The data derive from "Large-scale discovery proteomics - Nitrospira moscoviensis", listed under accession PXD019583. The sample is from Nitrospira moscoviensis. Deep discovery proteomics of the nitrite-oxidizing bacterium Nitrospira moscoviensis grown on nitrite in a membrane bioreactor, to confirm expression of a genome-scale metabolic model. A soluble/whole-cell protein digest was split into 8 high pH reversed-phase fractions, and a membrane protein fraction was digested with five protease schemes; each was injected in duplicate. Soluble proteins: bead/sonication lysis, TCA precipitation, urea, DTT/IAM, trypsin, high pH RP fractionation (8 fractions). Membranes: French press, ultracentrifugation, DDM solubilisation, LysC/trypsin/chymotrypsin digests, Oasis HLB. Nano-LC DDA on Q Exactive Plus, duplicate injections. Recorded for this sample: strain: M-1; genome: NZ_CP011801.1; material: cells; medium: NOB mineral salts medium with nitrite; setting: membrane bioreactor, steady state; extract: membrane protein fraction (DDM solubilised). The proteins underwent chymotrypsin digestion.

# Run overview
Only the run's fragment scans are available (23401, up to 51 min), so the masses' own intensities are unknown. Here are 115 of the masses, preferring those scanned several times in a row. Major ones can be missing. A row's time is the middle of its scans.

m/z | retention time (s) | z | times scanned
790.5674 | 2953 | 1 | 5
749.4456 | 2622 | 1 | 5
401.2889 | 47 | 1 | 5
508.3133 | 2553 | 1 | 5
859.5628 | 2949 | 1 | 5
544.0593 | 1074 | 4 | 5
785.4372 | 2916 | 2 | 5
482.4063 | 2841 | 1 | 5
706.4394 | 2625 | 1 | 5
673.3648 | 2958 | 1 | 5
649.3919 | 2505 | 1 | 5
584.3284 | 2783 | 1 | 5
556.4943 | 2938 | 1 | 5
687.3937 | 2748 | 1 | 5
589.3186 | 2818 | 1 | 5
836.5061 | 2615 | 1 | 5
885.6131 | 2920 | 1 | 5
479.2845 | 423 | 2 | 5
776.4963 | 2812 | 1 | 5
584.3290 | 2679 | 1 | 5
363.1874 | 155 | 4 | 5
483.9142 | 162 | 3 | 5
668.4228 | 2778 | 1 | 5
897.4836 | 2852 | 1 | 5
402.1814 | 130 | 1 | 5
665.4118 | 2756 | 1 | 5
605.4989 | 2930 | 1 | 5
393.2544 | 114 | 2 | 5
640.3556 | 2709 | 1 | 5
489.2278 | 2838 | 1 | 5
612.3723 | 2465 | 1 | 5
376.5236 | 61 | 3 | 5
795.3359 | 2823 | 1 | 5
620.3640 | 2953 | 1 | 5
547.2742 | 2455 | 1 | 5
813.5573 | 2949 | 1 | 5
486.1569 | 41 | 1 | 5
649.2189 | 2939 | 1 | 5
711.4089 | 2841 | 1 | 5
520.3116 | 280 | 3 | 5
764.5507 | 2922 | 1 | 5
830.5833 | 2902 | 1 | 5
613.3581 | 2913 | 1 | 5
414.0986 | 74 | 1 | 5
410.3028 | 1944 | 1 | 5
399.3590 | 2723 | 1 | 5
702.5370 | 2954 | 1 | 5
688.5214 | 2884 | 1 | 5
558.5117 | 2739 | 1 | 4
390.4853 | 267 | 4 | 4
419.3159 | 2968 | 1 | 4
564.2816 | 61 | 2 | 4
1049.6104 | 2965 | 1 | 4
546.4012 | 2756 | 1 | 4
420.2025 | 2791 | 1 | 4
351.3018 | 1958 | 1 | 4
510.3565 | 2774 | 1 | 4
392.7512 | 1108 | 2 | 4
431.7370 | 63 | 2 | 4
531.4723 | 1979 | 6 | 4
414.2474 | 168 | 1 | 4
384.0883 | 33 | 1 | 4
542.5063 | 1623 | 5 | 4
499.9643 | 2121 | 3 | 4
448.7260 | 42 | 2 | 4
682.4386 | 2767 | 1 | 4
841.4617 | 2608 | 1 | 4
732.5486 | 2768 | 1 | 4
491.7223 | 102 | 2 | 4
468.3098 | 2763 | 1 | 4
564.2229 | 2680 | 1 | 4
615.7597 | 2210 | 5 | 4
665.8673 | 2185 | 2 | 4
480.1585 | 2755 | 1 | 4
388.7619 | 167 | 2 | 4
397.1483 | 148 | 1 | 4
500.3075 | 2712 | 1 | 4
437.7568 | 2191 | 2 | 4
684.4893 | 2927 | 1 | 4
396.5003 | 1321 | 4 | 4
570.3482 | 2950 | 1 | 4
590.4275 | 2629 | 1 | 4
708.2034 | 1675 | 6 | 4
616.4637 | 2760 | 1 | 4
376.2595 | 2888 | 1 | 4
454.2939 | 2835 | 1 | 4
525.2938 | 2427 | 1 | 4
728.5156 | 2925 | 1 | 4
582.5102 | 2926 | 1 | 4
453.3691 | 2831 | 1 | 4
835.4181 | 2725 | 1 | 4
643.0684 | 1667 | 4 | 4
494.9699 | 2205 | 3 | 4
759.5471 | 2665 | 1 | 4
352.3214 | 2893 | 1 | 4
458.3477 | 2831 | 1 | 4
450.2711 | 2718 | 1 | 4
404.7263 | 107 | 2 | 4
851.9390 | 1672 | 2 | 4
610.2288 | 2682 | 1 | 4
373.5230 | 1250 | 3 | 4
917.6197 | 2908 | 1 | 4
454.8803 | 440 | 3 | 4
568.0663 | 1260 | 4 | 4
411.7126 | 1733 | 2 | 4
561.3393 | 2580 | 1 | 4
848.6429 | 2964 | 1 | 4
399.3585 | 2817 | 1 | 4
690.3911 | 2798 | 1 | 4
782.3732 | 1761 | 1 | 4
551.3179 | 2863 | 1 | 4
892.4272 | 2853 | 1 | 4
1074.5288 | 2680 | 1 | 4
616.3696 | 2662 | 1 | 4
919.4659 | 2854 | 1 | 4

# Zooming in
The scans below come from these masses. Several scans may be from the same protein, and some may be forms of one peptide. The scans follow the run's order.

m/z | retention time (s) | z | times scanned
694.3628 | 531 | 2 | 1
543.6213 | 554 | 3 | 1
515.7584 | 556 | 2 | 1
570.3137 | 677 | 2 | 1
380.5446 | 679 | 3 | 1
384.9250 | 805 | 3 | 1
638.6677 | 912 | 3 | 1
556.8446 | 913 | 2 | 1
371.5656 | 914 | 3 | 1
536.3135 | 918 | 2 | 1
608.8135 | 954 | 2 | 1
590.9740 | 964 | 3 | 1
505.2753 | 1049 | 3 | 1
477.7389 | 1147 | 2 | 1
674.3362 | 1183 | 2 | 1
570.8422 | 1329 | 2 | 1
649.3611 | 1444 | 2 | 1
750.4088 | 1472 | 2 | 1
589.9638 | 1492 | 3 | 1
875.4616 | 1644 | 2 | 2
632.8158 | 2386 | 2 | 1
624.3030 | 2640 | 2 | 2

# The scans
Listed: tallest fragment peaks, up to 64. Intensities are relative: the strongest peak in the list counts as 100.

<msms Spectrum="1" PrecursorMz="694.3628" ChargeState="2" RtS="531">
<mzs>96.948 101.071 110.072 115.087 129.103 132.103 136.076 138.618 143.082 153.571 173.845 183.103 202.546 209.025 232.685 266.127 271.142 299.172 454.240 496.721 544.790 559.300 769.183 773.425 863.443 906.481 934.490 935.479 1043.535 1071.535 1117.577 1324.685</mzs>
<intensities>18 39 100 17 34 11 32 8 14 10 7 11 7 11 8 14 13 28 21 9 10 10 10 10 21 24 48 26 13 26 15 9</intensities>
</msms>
Call: AAQPRNPQAHQGL
Match confidence: high
Source protein: Uncharacterized protein (NITMOv2_1002, A0A0K2G9A6)
Fragment annotation: 132.10 = y1 +L, 454.24 = y4 +HQG, 559.30 = y10 2+, 143.08 = b2 +AA, 271.14 = b3 +Q, 934.49 = b9, 299.17 = y3-H2O, 115.09 = a2, 266.13 = int. HQ, 101.07 = imm Q, 110.07 = imm H

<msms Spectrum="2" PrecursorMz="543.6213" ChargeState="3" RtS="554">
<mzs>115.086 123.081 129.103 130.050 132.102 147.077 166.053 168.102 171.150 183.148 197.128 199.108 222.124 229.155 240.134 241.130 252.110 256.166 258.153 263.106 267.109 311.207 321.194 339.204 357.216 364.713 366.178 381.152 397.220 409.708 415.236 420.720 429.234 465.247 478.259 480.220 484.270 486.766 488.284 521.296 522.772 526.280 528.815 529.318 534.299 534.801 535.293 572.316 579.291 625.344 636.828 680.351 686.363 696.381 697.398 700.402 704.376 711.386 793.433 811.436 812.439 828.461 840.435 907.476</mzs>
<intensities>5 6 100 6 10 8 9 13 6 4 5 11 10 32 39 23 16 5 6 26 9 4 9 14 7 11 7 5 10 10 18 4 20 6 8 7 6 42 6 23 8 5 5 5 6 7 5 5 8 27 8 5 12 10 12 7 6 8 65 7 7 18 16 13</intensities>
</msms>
Call: EKVVEHNPAHREAL
Match confidence: high
Source protein: Uncharacterized protein (NITMOv2_1002, A0A0K2G9A6)
Fragment annotation: 132.10 = y1 +L, 488.28 = y4 +REA, 625.34 = y5 +H, 696.38 = y6 +A, 793.43 = y7 +P, 397.22 = y7 2+, 907.48 = y8 +N, 522.77 = y9 2+ +H, 636.83 = y11 2+ +VE, 686.36 = y12 2+ +V, 357.22 = b3 +EKV, 240.13 = b2-H2O, 339.20 = b3-H2O, 704.38 = b6-H2O, 409.71 = b7-H2O 2+, 366.18 = int. VEH, 381.15 = int. EHN, 465.25 = int. VVEH, 480.22 = int. VEHN

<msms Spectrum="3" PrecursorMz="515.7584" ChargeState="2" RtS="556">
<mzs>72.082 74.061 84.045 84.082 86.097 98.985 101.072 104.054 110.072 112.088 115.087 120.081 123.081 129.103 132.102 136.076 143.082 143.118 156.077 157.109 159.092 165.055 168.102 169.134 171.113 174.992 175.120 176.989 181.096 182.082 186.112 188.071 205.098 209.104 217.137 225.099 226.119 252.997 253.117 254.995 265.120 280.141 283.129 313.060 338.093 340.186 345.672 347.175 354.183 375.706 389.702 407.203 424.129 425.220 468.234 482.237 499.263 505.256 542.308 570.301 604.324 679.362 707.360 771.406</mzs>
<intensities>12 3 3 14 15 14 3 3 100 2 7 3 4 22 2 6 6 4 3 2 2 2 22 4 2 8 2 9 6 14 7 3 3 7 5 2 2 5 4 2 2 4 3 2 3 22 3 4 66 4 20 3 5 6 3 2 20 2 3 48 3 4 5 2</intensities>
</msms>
Call: RIGGDAHAAY
Match confidence: high
Source protein: Uncharacterized protein (NITMOv2_1002, A0A0K2G9A6)
Fragment annotation: 182.08 = y1 +Y, 253.12 = y2 +A, 499.26 = b5, 570.30 = b6 +A, 707.36 = b7 +H, 354.18 = b7 2+, 389.70 = b8 2+ +A, 425.22 = b9 2+ +A, 482.24 = b5-NH3, 345.67 = b7-NH3 2+, 542.31 = a6, 679.36 = a7, 115.09 = int. AA-CO, 143.08 = int. AA, 143.12 = int. IG-CO, 171.11 = int. IG, 209.10 = int. AH, 280.14 = int. AHA, 86.10 = imm L/I, 110.07 = imm H, 112.09 = imm R-NH3, 136.08 = imm Y

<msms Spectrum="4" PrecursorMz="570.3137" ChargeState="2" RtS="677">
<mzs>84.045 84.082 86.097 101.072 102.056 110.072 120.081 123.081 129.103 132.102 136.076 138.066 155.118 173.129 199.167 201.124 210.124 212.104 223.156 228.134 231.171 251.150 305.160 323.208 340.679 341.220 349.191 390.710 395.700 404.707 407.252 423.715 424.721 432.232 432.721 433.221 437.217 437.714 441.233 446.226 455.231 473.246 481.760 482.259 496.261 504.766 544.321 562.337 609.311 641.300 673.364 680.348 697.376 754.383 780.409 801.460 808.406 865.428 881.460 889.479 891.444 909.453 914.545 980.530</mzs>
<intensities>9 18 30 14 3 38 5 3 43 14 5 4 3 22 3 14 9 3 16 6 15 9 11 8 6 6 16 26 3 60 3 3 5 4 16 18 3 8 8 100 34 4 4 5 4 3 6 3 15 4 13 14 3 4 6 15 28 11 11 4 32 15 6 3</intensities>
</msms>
Call: HIRSDAQTVL
Match confidence: high
Source protein: Peptidoglycan-associated lipoprotein (pal, A0A0K2GHI1)
Fragment annotation: 132.10 = y1 +L, 231.17 = y2 +V, 889.48 = y8, 251.15 = b2 +HI, 407.25 = b3 +R, 609.31 = b5 +SD, 305.16 = b5 2+, 680.35 = b6 +A, 340.68 = b6 2+, 808.41 = b7 +Q, 404.71 = b7 2+, 909.45 = b8 +T, 455.23 = b8 2+, 504.77 = b9 2+ +V, 395.70 = b7-H2O 2+, 891.44 = b8-H2O, 446.23 = b8-H2O 2+, 223.16 = a2, 780.41 = a7, 881.46 = a8, 173.13 = int. TV-CO, 201.12 = int. TV, 84.05 = imm Q-NH3, 86.10 = imm L/I, 101.07 = imm Q, 110.07 = imm H

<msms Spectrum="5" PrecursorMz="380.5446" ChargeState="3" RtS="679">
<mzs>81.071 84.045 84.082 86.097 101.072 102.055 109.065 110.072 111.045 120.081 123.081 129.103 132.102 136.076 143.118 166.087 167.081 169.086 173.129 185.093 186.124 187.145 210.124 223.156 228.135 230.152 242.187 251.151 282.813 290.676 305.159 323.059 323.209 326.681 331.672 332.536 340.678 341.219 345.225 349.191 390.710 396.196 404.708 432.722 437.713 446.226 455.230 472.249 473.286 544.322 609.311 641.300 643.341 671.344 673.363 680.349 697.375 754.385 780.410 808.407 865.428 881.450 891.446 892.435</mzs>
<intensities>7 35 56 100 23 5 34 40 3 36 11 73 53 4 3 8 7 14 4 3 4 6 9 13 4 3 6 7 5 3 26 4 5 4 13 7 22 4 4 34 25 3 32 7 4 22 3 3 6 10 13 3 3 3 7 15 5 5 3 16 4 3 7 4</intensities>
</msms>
Same neutral mass as scan 4, at another charge and at about the same time. Recurring here: scan 4's b5, b5 2+, b6, b6 2+, b7, b7 2+, b8 2+ and y1.
Call: HIRSDAQTVL
Match confidence: high
Source protein: Peptidoglycan-associated lipoprotein (pal, A0A0K2GHI1)
Fragment annotation: 132.10 = y1 +L, 251.15 = b2 +HI, 609.31 = b5 +RSD, 305.16 = b5 2+, 680.35 = b6 +A, 340.68 = b6 2+, 808.41 = b7 +Q, 404.71 = b7 2+, 455.23 = b8 2+ +T, 331.67 = b6-H2O 2+, 396.20 = b7-NH3 2+, 891.45 = b8-H2O, 892.44 = b8-NH3, 446.23 = b8-H2O 2+, 223.16 = a2, 780.41 = a7, 472.25 = int. IRSD, 84.05 = imm Q-NH3, 86.10 = imm L/I, 101.07 = imm Q, 110.07 = imm H

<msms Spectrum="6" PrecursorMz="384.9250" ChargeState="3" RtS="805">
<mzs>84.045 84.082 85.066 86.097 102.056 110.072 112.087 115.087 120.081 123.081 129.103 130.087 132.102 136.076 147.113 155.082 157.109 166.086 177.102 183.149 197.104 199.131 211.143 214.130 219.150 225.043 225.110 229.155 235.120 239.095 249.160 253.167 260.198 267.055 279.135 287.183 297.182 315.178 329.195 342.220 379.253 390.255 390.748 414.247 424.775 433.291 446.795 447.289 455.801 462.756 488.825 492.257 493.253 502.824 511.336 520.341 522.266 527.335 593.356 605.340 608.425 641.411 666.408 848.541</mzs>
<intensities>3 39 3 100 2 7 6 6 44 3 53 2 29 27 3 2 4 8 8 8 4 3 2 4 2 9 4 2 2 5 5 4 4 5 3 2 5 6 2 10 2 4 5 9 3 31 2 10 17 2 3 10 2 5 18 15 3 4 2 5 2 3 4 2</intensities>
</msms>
Call: RGTVIRPIKL
Match confidence: high
Source protein: Putative Small-conductance mechanosensitive channel MscS (NITMOv2_2519, A0A0K2GEC1)
Fragment annotation: 132.10 = y1 +L, 260.20 = y2 +K, 214.13 = b2 +RG, 315.18 = b3 +T, 414.25 = b4 +V, 527.34 = b5 +I, 342.22 = b6 2+ +R, 390.75 = b7 2+ +P, 447.29 = b8 2+ +I, 511.34 = b9 2+ +K, 197.10 = b2-NH3, 666.41 = b6-NH3, 502.82 = b9-NH3 2+, 287.18 = a3, 379.25 = prec-NH3 3+, 84.08 = imm K-NH3, 86.10 = imm L/I, 112.09 = imm R-NH3

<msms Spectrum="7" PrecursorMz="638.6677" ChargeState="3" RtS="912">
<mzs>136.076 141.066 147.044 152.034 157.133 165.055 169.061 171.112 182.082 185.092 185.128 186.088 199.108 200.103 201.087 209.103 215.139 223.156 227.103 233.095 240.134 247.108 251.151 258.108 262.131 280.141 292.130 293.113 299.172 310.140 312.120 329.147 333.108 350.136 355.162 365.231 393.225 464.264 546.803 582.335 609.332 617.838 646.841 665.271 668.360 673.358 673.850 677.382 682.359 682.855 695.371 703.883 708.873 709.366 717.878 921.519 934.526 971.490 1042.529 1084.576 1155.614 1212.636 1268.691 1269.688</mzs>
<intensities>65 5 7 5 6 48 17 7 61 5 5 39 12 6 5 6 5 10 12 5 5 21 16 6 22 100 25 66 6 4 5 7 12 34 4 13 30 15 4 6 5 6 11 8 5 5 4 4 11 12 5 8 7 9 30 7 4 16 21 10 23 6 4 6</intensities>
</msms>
Call: AAHLAGRKETAQEAIGQY
Match confidence: high
Source protein: Uncharacterized protein (NITMOv2_1002, A0A0K2G9A6)
Fragment annotation: 182.08 = y1 +Y, 310.14 = y2 +Q, 280.14 = b3 +AAH, 393.23 = b4 +L, 464.26 = b5 +A, 677.38 = b7 +GR, 934.53 = b9 +KE, 617.84 = b12 2+ +TAQ, 682.36 = b13 2+ +E, 717.88 = b14 2+ +A, 292.13 = y2-H2O, 293.11 = y2-NH3, 350.14 = y3-NH3, 262.13 = b3-H2O, 673.36 = b13-H2O 2+, 673.85 = b13-NH3 2+, 708.87 = b14-H2O 2+, 709.37 = b14-NH3 2+, 365.23 = a4, 157.13 = int. LA-CO, 171.11 = int. IG, 185.13 = int. LA, 186.09 = int. GQ, 200.10 = int. AQ, 201.09 = int. EA, 209.10 = int. AH, 223.16 = int. HL-CO, 251.15 = int. HL, 258.11 = int. QE, 299.17 = int. IGQ, 329.15 = int. AQE, 136.08 = imm Y, 682.86 = b13 2+ isotope

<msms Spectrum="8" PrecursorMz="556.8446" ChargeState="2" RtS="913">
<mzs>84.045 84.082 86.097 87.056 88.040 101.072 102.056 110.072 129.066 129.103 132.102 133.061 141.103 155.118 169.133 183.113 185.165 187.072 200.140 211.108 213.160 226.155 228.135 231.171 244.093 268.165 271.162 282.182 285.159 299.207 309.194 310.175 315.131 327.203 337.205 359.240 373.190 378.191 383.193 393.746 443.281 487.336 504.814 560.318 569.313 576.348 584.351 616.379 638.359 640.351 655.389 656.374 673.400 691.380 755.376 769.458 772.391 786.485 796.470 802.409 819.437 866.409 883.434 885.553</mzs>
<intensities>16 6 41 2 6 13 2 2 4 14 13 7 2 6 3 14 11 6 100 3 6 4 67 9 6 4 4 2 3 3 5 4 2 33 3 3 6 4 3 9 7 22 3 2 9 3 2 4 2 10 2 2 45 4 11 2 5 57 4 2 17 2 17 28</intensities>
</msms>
Call: NLVLGEKRAL
Match confidence: high
Source protein: Peptidoglycan-associated lipoprotein (pal, A0A0K2GHI1)
Fragment annotation: 132.10 = y1 +L, 359.24 = y3 +RA, 487.34 = y4 +K, 616.38 = y5 +E, 673.40 = y6 +G, 337.21 = y6 2+, 786.49 = y7 +L, 393.75 = y7 2+, 885.55 = y8 +V, 443.28 = y8 2+, 228.14 = b2 +NL, 327.20 = b3 +V, 655.39 = y6-H2O, 656.37 = y6-NH3, 769.46 = y7-NH3, 211.11 = b2-NH3, 309.19 = b3-H2O, 310.18 = b3-NH3, 87.06 = a1, 200.14 = a2, 299.21 = a3, 185.17 = int. LV-CO, 187.07 = int. GE, 213.16 = int. LV, 84.05 = imm E-H2O, 84.08 = imm K-NH3, 86.10 = imm L/I, 102.06 = imm E

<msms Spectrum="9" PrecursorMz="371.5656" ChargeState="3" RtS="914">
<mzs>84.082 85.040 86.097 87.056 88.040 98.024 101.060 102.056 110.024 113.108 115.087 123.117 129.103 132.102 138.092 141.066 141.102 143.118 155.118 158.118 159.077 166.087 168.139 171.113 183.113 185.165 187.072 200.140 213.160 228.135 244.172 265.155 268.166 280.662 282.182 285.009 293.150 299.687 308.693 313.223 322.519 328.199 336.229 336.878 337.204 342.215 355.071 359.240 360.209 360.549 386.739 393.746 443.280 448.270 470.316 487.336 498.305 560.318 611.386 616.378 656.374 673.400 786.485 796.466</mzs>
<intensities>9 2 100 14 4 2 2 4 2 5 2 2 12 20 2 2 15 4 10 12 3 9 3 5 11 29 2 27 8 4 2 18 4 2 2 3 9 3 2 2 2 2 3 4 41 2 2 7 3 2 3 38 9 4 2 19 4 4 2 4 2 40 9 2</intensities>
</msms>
The same neutral mass as scan 8, in a different charge state and at about the same time. The peaks in common include scan 8's y3, y4, y5, y6, y6 2+, y7, y7 2+ and y8 2+.
Call: NLVLGEKRAL
Match confidence: high
Source protein: Peptidoglycan-associated lipoprotein (pal, A0A0K2GHI1)
Fragment annotation: 132.10 = y1 +L, 359.24 = y3 +RA, 487.34 = y4 +K, 244.17 = y4 2+, 616.38 = y5 +E, 308.69 = y5 2+, 673.40 = y6 +G, 337.20 = y6 2+, 786.49 = y7 +L, 393.75 = y7 2+, 443.28 = y8 2+ +V, 228.14 = b2 +NL, 342.22 = y3-NH3, 299.69 = y5-H2O 2+, 656.37 = y6-NH3, 328.20 = y6-H2O 2+, 87.06 = a1, 200.14 = a2, 143.12 = int. LG-CO, 159.08 = int. GE-CO, 171.11 = int. LG, 185.17 = int. LV-CO, 187.07 = int. GE, 213.16 = int. LV, 84.08 = imm K-NH3, 86.10 = imm L/I, 102.06 = imm E

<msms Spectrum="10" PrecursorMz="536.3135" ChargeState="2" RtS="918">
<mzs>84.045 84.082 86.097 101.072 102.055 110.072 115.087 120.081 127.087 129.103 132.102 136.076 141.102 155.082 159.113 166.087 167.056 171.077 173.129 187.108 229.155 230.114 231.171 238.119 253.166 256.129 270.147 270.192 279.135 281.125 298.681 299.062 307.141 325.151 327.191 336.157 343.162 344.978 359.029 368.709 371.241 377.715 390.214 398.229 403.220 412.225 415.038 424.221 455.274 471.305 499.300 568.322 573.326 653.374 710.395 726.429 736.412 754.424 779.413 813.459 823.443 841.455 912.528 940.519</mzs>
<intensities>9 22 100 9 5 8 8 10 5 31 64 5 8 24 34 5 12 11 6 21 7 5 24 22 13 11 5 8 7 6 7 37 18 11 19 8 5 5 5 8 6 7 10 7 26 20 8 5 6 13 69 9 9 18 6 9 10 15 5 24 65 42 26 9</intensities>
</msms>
Call: LRTQPGTSVL
Match confidence: high
Source protein: Peptidoglycan-associated lipoprotein (pal, A0A0K2GHI1)
Fragment annotation: 132.10 = y1 +L, 231.17 = y2 +V, 573.33 = y6, 270.19 = b2 +LR, 371.24 = b3 +T, 499.30 = b4 +Q, 298.68 = b5 2+ +P, 653.37 = b6 +G, 327.19 = b6 2+, 754.42 = b7 +T, 377.72 = b7 2+, 841.46 = b8 +S, 940.52 = b9 +V, 253.17 = b2-NH3, 736.41 = b7-H2O, 368.71 = b7-H2O 2+, 823.44 = b8-H2O, 412.23 = b8-H2O 2+, 471.31 = a4, 726.43 = a7, 813.46 = a8, 912.53 = a9, 127.09 = int. PG-CO, 155.08 = int. PG, 159.11 = int. SV-CO, 187.11 = int. SV, 230.11 = int. TQ, 238.12 = int. PGT-H2O, 256.13 = int. PGT, 343.16 = int. PGTS, 84.05 = imm Q-NH3, 86.10 = imm L/I, 101.07 = imm Q

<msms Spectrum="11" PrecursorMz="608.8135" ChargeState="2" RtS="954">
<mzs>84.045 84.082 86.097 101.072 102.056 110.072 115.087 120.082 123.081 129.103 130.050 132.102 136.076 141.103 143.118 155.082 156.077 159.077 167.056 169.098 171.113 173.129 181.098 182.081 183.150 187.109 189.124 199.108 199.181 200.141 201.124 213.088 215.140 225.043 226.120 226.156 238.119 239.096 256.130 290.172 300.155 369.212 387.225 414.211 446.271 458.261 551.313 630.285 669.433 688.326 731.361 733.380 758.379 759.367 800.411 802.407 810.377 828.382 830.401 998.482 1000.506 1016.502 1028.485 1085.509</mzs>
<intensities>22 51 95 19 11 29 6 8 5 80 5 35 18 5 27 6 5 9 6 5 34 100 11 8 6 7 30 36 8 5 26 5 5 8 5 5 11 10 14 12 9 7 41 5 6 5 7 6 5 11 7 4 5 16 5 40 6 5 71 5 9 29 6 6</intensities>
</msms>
Call: TVTDRDAAPTGL
Match confidence: high
Source protein: Putative Small-conductance mechanosensitive channel MscS (NITMOv2_2519, A0A0K2GEC1)
Fragment annotation: 132.10 = y1 +L, 189.12 = y2 +G, 290.17 = y3 +T, 387.23 = y4 +P, 458.26 = y5 +A, 1016.50 = y10, 201.12 = b2 +TV, 688.33 = b6, 759.37 = b7 +A, 830.40 = b8 +A, 171.11 = y2-H2O, 369.21 = y4-H2O, 173.13 = a2, 802.41 = a8, 141.10 = int. AP-CO, 159.08 = int. TG, 169.10 = int. AP, 181.10 = int. PT-H2O, 199.11 = int. PT, 238.12 = int. PTG-H2O, 256.13 = int. PTG, 414.21 = int. RDAA, 86.10 = imm L/I

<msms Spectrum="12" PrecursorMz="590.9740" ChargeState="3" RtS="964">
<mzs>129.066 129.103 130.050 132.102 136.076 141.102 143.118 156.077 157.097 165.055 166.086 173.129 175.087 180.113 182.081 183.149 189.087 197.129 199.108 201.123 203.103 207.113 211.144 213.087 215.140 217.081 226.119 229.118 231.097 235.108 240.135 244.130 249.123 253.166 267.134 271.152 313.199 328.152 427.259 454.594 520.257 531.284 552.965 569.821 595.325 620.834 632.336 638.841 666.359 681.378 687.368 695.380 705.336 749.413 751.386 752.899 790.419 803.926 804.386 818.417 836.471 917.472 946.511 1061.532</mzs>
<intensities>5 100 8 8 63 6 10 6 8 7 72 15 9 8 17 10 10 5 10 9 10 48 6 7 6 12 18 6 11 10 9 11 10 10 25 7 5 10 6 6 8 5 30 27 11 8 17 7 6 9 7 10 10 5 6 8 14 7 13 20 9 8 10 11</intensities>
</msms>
Call: AYERQGLKDKSIDTF
Match confidence: high
Source protein: Uncharacterized protein (NITMOv2_1002, A0A0K2G9A6)
Fragment annotation: 166.09 = y1 +F, 267.13 = y2 +T, 235.11 = b2 +AY, 520.26 = b4 +ER, 705.34 = b6 +QG, 818.42 = b7 +L, 946.51 = b8 +K, 1061.53 = b9 +D, 595.33 = b10 2+ +K, 638.84 = b11 2+ +S, 695.38 = b12 2+ +I, 752.90 = b13 2+ +D, 249.12 = y2-H2O, 207.11 = a2, 790.42 = a7, 136.08 = imm Y

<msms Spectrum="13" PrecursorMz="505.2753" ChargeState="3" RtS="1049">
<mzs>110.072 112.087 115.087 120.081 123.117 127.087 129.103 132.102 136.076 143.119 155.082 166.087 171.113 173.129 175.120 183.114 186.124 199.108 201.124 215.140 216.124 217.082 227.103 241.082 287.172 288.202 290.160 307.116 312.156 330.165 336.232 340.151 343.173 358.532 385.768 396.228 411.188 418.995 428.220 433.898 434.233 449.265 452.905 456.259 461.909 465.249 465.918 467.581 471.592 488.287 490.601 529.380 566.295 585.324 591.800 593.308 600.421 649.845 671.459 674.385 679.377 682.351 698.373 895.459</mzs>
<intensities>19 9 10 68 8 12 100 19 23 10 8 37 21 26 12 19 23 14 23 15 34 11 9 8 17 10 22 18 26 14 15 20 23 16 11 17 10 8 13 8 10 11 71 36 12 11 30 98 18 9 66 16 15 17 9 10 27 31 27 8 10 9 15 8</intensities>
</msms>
Call: TPEERARSVAERL
Match confidence: medium
Source protein: Putative Small-conductance mechanosensitive channel MscS (NITMOv2_2519, A0A0K2GEC1), if the peptide is right
Fragment annotation: 132.10 = y1 +L, 288.20 = y2 +R, 488.29 = y4 +AE, 674.39 = y6 +SV, 396.23 = y10 3+, 471.59 = y12 3+ +PE, 199.11 = b2 +TP, 585.32 = y10-NH3 2+, 649.85 = y11-NH3 2+, 698.37 = y12-NH3 2+, 171.11 = a2, 112.09 = imm R-NH3

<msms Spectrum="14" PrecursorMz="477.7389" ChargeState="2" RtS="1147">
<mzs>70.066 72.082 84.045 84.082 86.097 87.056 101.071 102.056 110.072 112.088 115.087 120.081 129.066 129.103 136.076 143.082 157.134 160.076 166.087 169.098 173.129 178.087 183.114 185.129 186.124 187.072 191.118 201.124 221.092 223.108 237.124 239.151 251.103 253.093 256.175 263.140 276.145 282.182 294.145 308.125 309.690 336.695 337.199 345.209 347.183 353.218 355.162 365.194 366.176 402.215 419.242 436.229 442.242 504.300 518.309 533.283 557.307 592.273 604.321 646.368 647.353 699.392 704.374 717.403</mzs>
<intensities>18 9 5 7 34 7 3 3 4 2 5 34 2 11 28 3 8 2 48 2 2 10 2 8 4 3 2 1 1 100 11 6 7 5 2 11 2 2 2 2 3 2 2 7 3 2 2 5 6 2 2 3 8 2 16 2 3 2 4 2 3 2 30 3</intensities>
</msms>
Call: SYGEVRPF
Match confidence: high
Source protein: Peptidoglycan-associated lipoprotein (pal, A0A0K2GHI1)
Fragment annotation: 166.09 = y1 +F, 263.14 = y2 +P, 419.24 = y3 +R, 518.31 = y4 +V, 647.35 = y5 +E, 704.37 = y6 +G, 251.10 = b2 +SY, 308.13 = b3 +G, 402.22 = y3-NH3, 223.11 = a2, 187.07 = int. GE, 221.09 = int. YG, 256.18 = int. VR, 442.24 = int. GEVR, 70.07 = imm P, 72.08 = imm V, 84.05 = imm E-H2O, 102.06 = imm E, 112.09 = imm R-NH3, 120.08 = imm F, 136.08 = imm Y

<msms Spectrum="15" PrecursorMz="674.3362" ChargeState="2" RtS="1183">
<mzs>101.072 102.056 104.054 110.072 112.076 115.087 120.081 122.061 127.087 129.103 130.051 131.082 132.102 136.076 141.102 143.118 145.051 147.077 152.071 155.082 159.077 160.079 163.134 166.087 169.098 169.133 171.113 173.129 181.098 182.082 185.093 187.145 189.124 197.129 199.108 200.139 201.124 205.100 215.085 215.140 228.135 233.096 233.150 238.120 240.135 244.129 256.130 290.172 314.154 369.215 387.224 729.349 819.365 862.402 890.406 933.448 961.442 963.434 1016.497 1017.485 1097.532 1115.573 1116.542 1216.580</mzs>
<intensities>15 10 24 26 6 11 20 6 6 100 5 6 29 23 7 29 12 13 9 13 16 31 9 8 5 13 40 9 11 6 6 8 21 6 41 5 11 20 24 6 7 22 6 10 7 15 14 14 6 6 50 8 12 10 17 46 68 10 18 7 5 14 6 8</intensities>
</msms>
Compared with scan 11, the neutral mass is about 131.05 Da heavier. The peaks in common include scan 11's y1, y2, y3, y4 and y10. Moved by the same mass: that scan's b6 to 819.37 (b7 here), b7 to 890.41 (b8 here), b8 to 961.44 (b9 here).
Call: MTVTDRDAAPTGL
Match confidence: high
Source protein: Putative Small-conductance mechanosensitive channel MscS (NITMOv2_2519, A0A0K2GEC1)
Fragment annotation: 132.10 = y1 +L, 189.12 = y2 +G, 290.17 = y3 +T, 387.22 = y4 +P, 1016.50 = y10, 1115.57 = y11 +V, 233.10 = b2 +MT, 819.37 = b7, 890.41 = b8 +A, 961.44 = b9 +A, 171.11 = y2-H2O, 369.22 = y4-H2O, 215.09 = b2-H2O, 314.15 = b3-H2O, 205.10 = a2, 933.45 = a9, 238.12 = int. PTG-H2O, 240.14 = int. AAP, 256.13 = int. PTG, 104.05 = imm M

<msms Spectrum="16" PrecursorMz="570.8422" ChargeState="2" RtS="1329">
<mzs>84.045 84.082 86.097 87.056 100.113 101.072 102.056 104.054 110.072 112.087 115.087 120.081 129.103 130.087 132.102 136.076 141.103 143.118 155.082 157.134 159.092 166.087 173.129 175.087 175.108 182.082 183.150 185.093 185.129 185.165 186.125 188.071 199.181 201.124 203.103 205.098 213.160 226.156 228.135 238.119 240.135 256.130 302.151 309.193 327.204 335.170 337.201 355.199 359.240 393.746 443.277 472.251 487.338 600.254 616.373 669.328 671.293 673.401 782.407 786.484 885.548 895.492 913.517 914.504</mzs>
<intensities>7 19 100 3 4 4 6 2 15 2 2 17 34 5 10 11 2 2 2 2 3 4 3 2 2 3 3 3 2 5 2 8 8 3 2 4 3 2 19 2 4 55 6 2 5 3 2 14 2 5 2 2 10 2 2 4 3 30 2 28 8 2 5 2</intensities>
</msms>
Relative to scan 9, the neutral mass is about 27.99 Da heavier. Shared peaks include that scan's y3, y4, y5, y6, y6 2+, y7, y7 2+ and y8 2+. Moved by the same mass: scan 9's b2 to 256.13.
Call: [Formyl]-NLVLGEKRAL
Match confidence: fairly high
Source protein: Peptidoglycan-associated lipoprotein (pal, A0A0K2GHI1)
Fragment annotation: 132.10 = y1 +L, 359.24 = y3 +RA, 487.34 = y4 +K, 616.37 = y5 +E, 673.40 = y6 +G, 337.20 = y6 2+, 786.48 = y7 +L, 393.75 = y7 2+, 885.55 = y8 +V, 443.28 = y8 2+, 256.13 = b2 +[Formyl]-NL, 355.20 = b3 +V, 185.13 = y2-H2O, 238.12 = b2-H2O, 228.14 = a2, 327.20 = a3, 185.17 = int. LV-CO, 213.16 = int. LV, 84.05 = imm E-H2O, 84.08 = imm K-NH3, 86.10 = imm L/I, 87.06 = imm N, 102.06 = imm E, 112.09 = imm R-NH3

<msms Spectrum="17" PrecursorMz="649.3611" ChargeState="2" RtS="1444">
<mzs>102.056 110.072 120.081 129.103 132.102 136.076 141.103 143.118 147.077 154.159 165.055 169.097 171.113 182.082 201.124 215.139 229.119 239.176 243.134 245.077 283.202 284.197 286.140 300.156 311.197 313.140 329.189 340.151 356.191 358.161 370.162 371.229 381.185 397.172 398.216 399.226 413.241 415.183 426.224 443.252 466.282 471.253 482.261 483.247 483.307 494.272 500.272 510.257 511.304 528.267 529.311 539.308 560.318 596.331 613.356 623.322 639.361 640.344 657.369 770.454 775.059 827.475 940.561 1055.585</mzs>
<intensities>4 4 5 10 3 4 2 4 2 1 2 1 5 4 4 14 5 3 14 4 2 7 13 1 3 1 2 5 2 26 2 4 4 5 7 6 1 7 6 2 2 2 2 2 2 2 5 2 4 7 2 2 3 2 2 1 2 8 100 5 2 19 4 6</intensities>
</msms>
Call: LEDLGIPGSRIQ
Match confidence: high
Source protein: Peptidoglycan-associated lipoprotein (pal, A0A0K2GHI1)
Fragment annotation: 147.08 = y1 +Q, 560.32 = y5, 657.37 = y6 +P, 329.19 = y6 2+, 770.45 = y7 +I, 827.48 = y8 +G, 940.56 = y9 +L, 1055.59 = y10 +D, 243.13 = b2 +LE, 358.16 = b3 +D, 528.27 = b5 +LG, 639.36 = y6-H2O, 340.15 = b3-H2O, 510.26 = b5-H2O, 215.14 = a2, 500.27 = a5, 143.12 = int. LG-CO, 171.11 = int. LG, 201.12 = int. DL-CO, 229.12 = int. DL, 245.08 = int. ED, 284.20 = int. LGI, 286.14 = int. DLG, 398.22 = int. PGSR, 399.23 = int. DLGI, 415.18 = int. EDLG, 102.06 = imm E

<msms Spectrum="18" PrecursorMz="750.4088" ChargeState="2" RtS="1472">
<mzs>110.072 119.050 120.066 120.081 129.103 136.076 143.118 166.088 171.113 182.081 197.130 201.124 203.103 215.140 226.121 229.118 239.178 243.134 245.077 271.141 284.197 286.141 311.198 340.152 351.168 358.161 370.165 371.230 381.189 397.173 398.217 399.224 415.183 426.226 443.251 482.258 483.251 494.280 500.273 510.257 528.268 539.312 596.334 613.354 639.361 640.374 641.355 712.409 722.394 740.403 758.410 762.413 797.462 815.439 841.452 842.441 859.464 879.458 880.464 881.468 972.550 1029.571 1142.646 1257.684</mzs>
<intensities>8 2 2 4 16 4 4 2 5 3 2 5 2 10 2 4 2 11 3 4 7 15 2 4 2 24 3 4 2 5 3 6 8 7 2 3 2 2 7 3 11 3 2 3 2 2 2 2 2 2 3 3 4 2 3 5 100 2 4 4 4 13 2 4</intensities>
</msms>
Against scan 17, the neutral mass is about 202.10 Da heavier. Recurring here: that scan's b2, b3 and b5. Moved by the same mass: that scan's y5 to 762.41 (y7 here), y6 to 859.46 (y8 here), y7 to 972.55 (y9 here), y8 to 1029.57 (y10 here), y9 to 1142.65 (y11 here).
Call: LEDLGIPGSRIQTT
Match confidence: high
Source protein: Peptidoglycan-associated lipoprotein (pal, A0A0K2GHI1)
Fragment annotation: 120.07 = y1 +T, 762.41 = y7, 859.46 = y8 +P, 972.55 = y9 +I, 1029.57 = y10 +G, 1142.65 = y11 +L, 1257.68 = y12 +D, 243.13 = b2 +LE, 358.16 = b3 +D, 528.27 = b5 +LG, 641.36 = b6 +I, 203.10 = y2-H2O, 841.45 = y8-H2O, 842.44 = y8-NH3, 340.15 = b3-H2O, 510.26 = b5-H2O, 215.14 = a2, 500.27 = a5, 613.35 = a6, 143.12 = int. LG-CO, 171.11 = int. LG, 201.12 = int. DL-CO, 229.12 = int. DL, 245.08 = int. ED, 284.20 = int. LGI, 286.14 = int. DLG, 398.22 = int. PGSR, 399.22 = int. DLGI, 415.18 = int. EDLG, 639.36 = int. PGSRIQ

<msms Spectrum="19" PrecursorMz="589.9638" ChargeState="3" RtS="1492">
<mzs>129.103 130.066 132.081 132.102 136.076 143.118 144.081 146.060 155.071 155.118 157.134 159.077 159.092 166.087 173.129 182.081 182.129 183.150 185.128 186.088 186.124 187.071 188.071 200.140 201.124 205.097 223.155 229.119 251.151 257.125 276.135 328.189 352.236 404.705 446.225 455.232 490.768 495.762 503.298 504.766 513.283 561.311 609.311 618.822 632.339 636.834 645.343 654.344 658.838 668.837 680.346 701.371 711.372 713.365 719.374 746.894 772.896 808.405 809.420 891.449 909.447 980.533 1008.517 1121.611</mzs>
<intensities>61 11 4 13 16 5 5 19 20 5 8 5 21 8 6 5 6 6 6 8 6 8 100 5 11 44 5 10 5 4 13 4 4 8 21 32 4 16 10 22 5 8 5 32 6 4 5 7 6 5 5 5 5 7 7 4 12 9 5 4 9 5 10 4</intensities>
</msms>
Relative to scan 4, the neutral mass is about 628.26 Da heavier. Recurring here: scan 4's b2, b5, b6, b7, b7 2+, b8, b8 2+ and b9 2+.
Call: HIRSDAQTVLDANAAW
Match confidence: high
Source protein: Peptidoglycan-associated lipoprotein (pal, A0A0K2GHI1)
Fragment annotation: 205.10 = y1 +W, 276.14 = y2 +A, 251.15 = b2 +HI, 609.31 = b5 +RSD, 680.35 = b6 +A, 808.41 = b7 +Q, 404.71 = b7 2+, 909.45 = b8 +T, 455.23 = b8 2+, 1008.52 = b9 +V, 504.77 = b9 2+, 1121.61 = b10 +L, 561.31 = b10 2+, 618.82 = b11 2+ +D, 654.34 = b12 2+ +A, 711.37 = b13 2+ +N, 746.89 = b14 2+ +A, 891.45 = b8-H2O, 446.23 = b8-H2O 2+, 495.76 = b9-H2O 2+, 645.34 = b12-H2O 2+, 223.16 = a2, 980.53 = a9, 257.13 = int. ANA, 328.19 = int. VLD, 159.09 = imm W

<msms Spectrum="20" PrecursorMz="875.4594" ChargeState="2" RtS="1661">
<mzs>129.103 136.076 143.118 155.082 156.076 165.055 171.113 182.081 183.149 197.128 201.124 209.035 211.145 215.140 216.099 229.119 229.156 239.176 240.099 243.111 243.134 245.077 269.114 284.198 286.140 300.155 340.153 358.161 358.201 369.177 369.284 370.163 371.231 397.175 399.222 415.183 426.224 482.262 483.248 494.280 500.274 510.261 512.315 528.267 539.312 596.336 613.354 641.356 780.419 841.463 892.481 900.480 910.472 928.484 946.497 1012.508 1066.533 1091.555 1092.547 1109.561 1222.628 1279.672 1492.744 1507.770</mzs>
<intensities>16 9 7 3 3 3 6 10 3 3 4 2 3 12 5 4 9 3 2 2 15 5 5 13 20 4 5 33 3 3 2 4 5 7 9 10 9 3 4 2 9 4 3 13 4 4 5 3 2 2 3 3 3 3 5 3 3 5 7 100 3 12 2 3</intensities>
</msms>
Relative to scan 18, this peptide measures about 250.10 Da heavier. Shared peaks include that scan's b2, b3, b5 and b6. Shifted by that mass: that scan's y1 to 370.16 (y3 here), y7 to 1012.51 (y9 here), y8 to 1109.56 (y10 here), y10 to 1279.67 (y12 here), y12 to 1507.77 (y14 here).
Call: LEDLGIPGSRIQTTSY
Match confidence: high
Source protein: Peptidoglycan-associated lipoprotein (pal, A0A0K2GHI1)
Fragment annotation: 182.08 = y1 +Y, 269.11 = y2 +S, 370.16 = y3 +T, 1012.51 = y9, 1109.56 = y10 +P, 1279.67 = y12 +GI, 1507.77 = y14 +DL, 243.13 = b2 +LE, 358.16 = b3 +D, 528.27 = b5 +LG, 641.36 = b6 +I, 1091.56 = y10-H2O, 340.15 = b3-H2O, 510.26 = b5-H2O, 215.14 = a2, 500.27 = a5, 613.35 = a6, 143.12 = int. LG-CO, 155.08 = int. PG, 171.11 = int. LG, 183.15 = int. IP-CO, 201.12 = int. DL-CO, 211.15 = int. IP, 229.12 = int. DL, 245.08 = int. ED, 284.20 = int. LGI, 286.14 = int. DLG, 399.22 = int. DLGI, 415.18 = int. EDLG, 136.08 = imm Y

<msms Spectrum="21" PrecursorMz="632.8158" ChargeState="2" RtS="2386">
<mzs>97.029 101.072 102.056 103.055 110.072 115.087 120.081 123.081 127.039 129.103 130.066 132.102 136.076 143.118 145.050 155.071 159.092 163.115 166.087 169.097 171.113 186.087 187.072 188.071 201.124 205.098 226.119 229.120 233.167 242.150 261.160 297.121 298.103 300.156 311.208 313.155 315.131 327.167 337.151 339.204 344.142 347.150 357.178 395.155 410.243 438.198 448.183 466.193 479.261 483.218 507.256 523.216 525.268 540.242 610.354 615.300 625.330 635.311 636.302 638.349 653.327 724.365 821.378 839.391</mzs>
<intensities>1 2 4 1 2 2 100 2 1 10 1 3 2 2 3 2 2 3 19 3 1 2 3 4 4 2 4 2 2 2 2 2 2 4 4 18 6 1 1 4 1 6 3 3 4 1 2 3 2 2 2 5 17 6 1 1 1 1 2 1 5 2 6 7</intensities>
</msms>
Call: QGEPAGLADIFF
Match confidence: high
Source protein: Peptidoglycan-associated lipoprotein (pal, A0A0K2GHI1)
Fragment annotation: 166.09 = y1 +F, 313.16 = y2 +F, 186.09 = b2 +QG, 315.13 = b3 +E, 483.22 = b5 +PA, 540.24 = b6 +G, 653.33 = b7 +L, 724.37 = b8 +A, 839.39 = b9 +D, 297.12 = b3-H2O, 298.10 = b3-NH3, 395.16 = b4-NH3, 466.19 = b5-NH3, 523.22 = b6-NH3, 635.31 = b7-H2O, 636.30 = b7-NH3, 821.38 = b9-H2O, 101.07 = a1, 625.33 = a7, 143.12 = int. GL-CO, 169.10 = int. PA, 171.11 = int. GL, 187.07 = int. GE, 201.12 = int. DI-CO, 226.12 = int. PAG, 229.12 = int. DI, 233.17 = int. IF-CO, 242.15 = int. AGL, 261.16 = int. IF, 300.16 = int. LAD, 339.20 = int. PAGL, 357.18 = int. GLAD, 410.24 = int. PAGLA, 525.27 = int. PAGLAD, 102.06 = imm E, 120.08 = imm F

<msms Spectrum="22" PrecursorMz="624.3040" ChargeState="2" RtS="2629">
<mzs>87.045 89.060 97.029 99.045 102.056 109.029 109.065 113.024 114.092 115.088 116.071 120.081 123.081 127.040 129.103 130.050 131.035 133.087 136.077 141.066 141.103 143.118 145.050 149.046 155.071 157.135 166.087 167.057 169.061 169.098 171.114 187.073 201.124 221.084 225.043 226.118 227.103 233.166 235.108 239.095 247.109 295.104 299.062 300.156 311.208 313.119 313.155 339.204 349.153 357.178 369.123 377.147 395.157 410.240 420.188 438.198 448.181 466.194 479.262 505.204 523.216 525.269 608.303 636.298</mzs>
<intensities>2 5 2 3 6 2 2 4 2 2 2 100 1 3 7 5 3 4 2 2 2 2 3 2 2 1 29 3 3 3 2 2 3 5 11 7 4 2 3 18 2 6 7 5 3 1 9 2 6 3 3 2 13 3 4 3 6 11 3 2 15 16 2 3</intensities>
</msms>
Compared with scan 21, the neutral mass is about 17.02 Da lighter. The peaks in common include that scan's y1 and y2. Moved by the same mass: that scan's b2 to 169.06, b5 to 466.19, b6 to 523.22, b7 to 636.30.
Call: [Gln->pyro-Glu]-QGEPAGLADIFF
Match confidence: high
Source protein: Peptidoglycan-associated lipoprotein (pal, A0A0K2GHI1)
Fragment annotation: 166.09 = y1 +F, 313.16 = y2 +F, 169.06 = b2 +[Gln->pyro-Glu]-QG, 395.16 = b4 +EP, 466.19 = b5 +A, 523.22 = b6 +G, 636.30 = b7 +L, 377.15 = b4-H2O, 448.18 = b5-H2O, 505.20 = b6-H2O, 141.07 = a2, 438.20 = a5, 608.30 = a7, 141.10 = int. PA-CO, 143.12 = int. GL-CO, 169.10 = int. PA, 171.11 = int. GL, 187.07 = int. GE, 226.12 = int. PAG, 227.10 = int. EP, 300.16 = int. LAD, 339.20 = int. PAGL, 357.18 = int. GLAD, 410.24 = int. PAGLA, 525.27 = int. PAGLAD, 102.06 = imm E, 120.08 = imm F

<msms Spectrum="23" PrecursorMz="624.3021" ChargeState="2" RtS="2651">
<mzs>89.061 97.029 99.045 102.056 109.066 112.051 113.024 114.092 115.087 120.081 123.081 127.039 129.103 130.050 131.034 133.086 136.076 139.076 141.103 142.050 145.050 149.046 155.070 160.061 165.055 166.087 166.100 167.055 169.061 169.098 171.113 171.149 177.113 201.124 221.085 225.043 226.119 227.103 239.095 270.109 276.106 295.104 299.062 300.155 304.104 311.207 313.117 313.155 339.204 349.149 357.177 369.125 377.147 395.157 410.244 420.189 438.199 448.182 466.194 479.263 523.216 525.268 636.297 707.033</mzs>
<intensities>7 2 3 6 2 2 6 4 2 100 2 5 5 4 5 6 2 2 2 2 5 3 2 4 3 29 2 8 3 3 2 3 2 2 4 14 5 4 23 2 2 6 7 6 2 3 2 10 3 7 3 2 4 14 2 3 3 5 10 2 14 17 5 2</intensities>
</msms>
Same precursor as scan 22 and at about the same time. Recurring here: scan 22's b2, b4, b5, b6, b7, y1 and y2.
Call: [Gln->pyro-Glu]-QGEPAGLADIFF
Match confidence: high
Source protein: Peptidoglycan-associated lipoprotein (pal, A0A0K2GHI1)
Fragment annotation: 166.09 = y1 +F, 313.16 = y2 +F, 169.06 = b2 +[Gln->pyro-Glu]-QG, 395.16 = b4 +EP, 466.19 = b5 +A, 523.22 = b6 +G, 636.30 = b7 +L, 377.15 = b4-H2O, 448.18 = b5-H2O, 270.11 = a3, 438.20 = a5, 141.10 = int. PA-CO, 169.10 = int. PA, 171.11 = int. GL, 226.12 = int. PAG, 227.10 = int. EP, 300.16 = int. LAD, 339.20 = int. PAGL, 357.18 = int. GLAD, 525.27 = int. PAGLAD, 102.06 = imm E, 120.08 = imm F

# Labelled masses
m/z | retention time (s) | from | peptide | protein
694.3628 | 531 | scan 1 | AAQPRNPQAHQGL | Uncharacterized protein (A0A0K2G9A6)
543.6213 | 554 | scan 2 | EKVVEHNPAHREAL | Uncharacterized protein (A0A0K2G9A6)
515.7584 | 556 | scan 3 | RIGGDAHAAY | Uncharacterized protein (A0A0K2G9A6)
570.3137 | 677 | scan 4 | HIRSDAQTVL | pal
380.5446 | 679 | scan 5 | HIRSDAQTVL | pal
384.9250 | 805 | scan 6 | RGTVIRPIKL | Putative Small-conductance mechanosensitive channel MscS (A0A0K2GEC1)
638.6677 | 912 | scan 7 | AAHLAGRKETAQEAIGQY | Uncharacterized protein (A0A0K2G9A6)
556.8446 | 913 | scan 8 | NLVLGEKRAL | pal
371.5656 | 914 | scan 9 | NLVLGEKRAL | pal
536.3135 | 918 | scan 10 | LRTQPGTSVL | pal
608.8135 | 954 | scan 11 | TVTDRDAAPTGL | Putative Small-conductance mechanosensitive channel MscS (A0A0K2GEC1)
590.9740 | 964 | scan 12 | AYERQGLKDKSIDTF | Uncharacterized protein (A0A0K2G9A6)
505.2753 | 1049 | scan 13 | TPEERARSVAERL (uncertain) | Putative Small-conductance mechanosensitive channel MscS (A0A0K2GEC1), if the peptide is right
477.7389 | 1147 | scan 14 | SYGEVRPF | pal
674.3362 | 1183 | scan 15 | MTVTDRDAAPTGL | Putative Small-conductance mechanosensitive channel MscS (A0A0K2GEC1)
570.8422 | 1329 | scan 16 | [Formyl]-NLVLGEKRAL | pal
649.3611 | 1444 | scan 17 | LEDLGIPGSRIQ | pal
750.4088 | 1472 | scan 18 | LEDLGIPGSRIQTT | pal
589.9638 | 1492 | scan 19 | HIRSDAQTVLDANAAW | pal
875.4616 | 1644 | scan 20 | LEDLGIPGSRIQTTSY | pal
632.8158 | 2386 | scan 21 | QGEPAGLADIFF | pal
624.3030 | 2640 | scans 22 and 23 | [Gln->pyro-Glu]-QGEPAGLADIFF | pal

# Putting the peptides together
- Scans 1, 2, 3, 7 and 12: 5 peptides of Uncharacterized protein (NITMOv2_1002, A0A0K2G9A6). These scans cover residues 52-65, 71-85, 139-156, 161-173 and 480-489 of its 526 residues.
- Scans 4, 5, 8, 9, 10, 14, 16, 17, 18, 19, 20, 21, 22 and 23: 9 peptides of Peptidoglycan-associated lipoprotein (pal, A0A0K2GHI1). These scans cover residues 121-132, 138-163, 177-186 and 192-213 of its 233 residues.
- Scans 6, 11 and 15: 3 peptides of Putative Small-conductance mechanosensitive channel MscS (NITMOv2_2519, A0A0K2GEC1). These scans cover residues 101-113 and 178-187 of its 554 residues. Scan 13 may belong here too.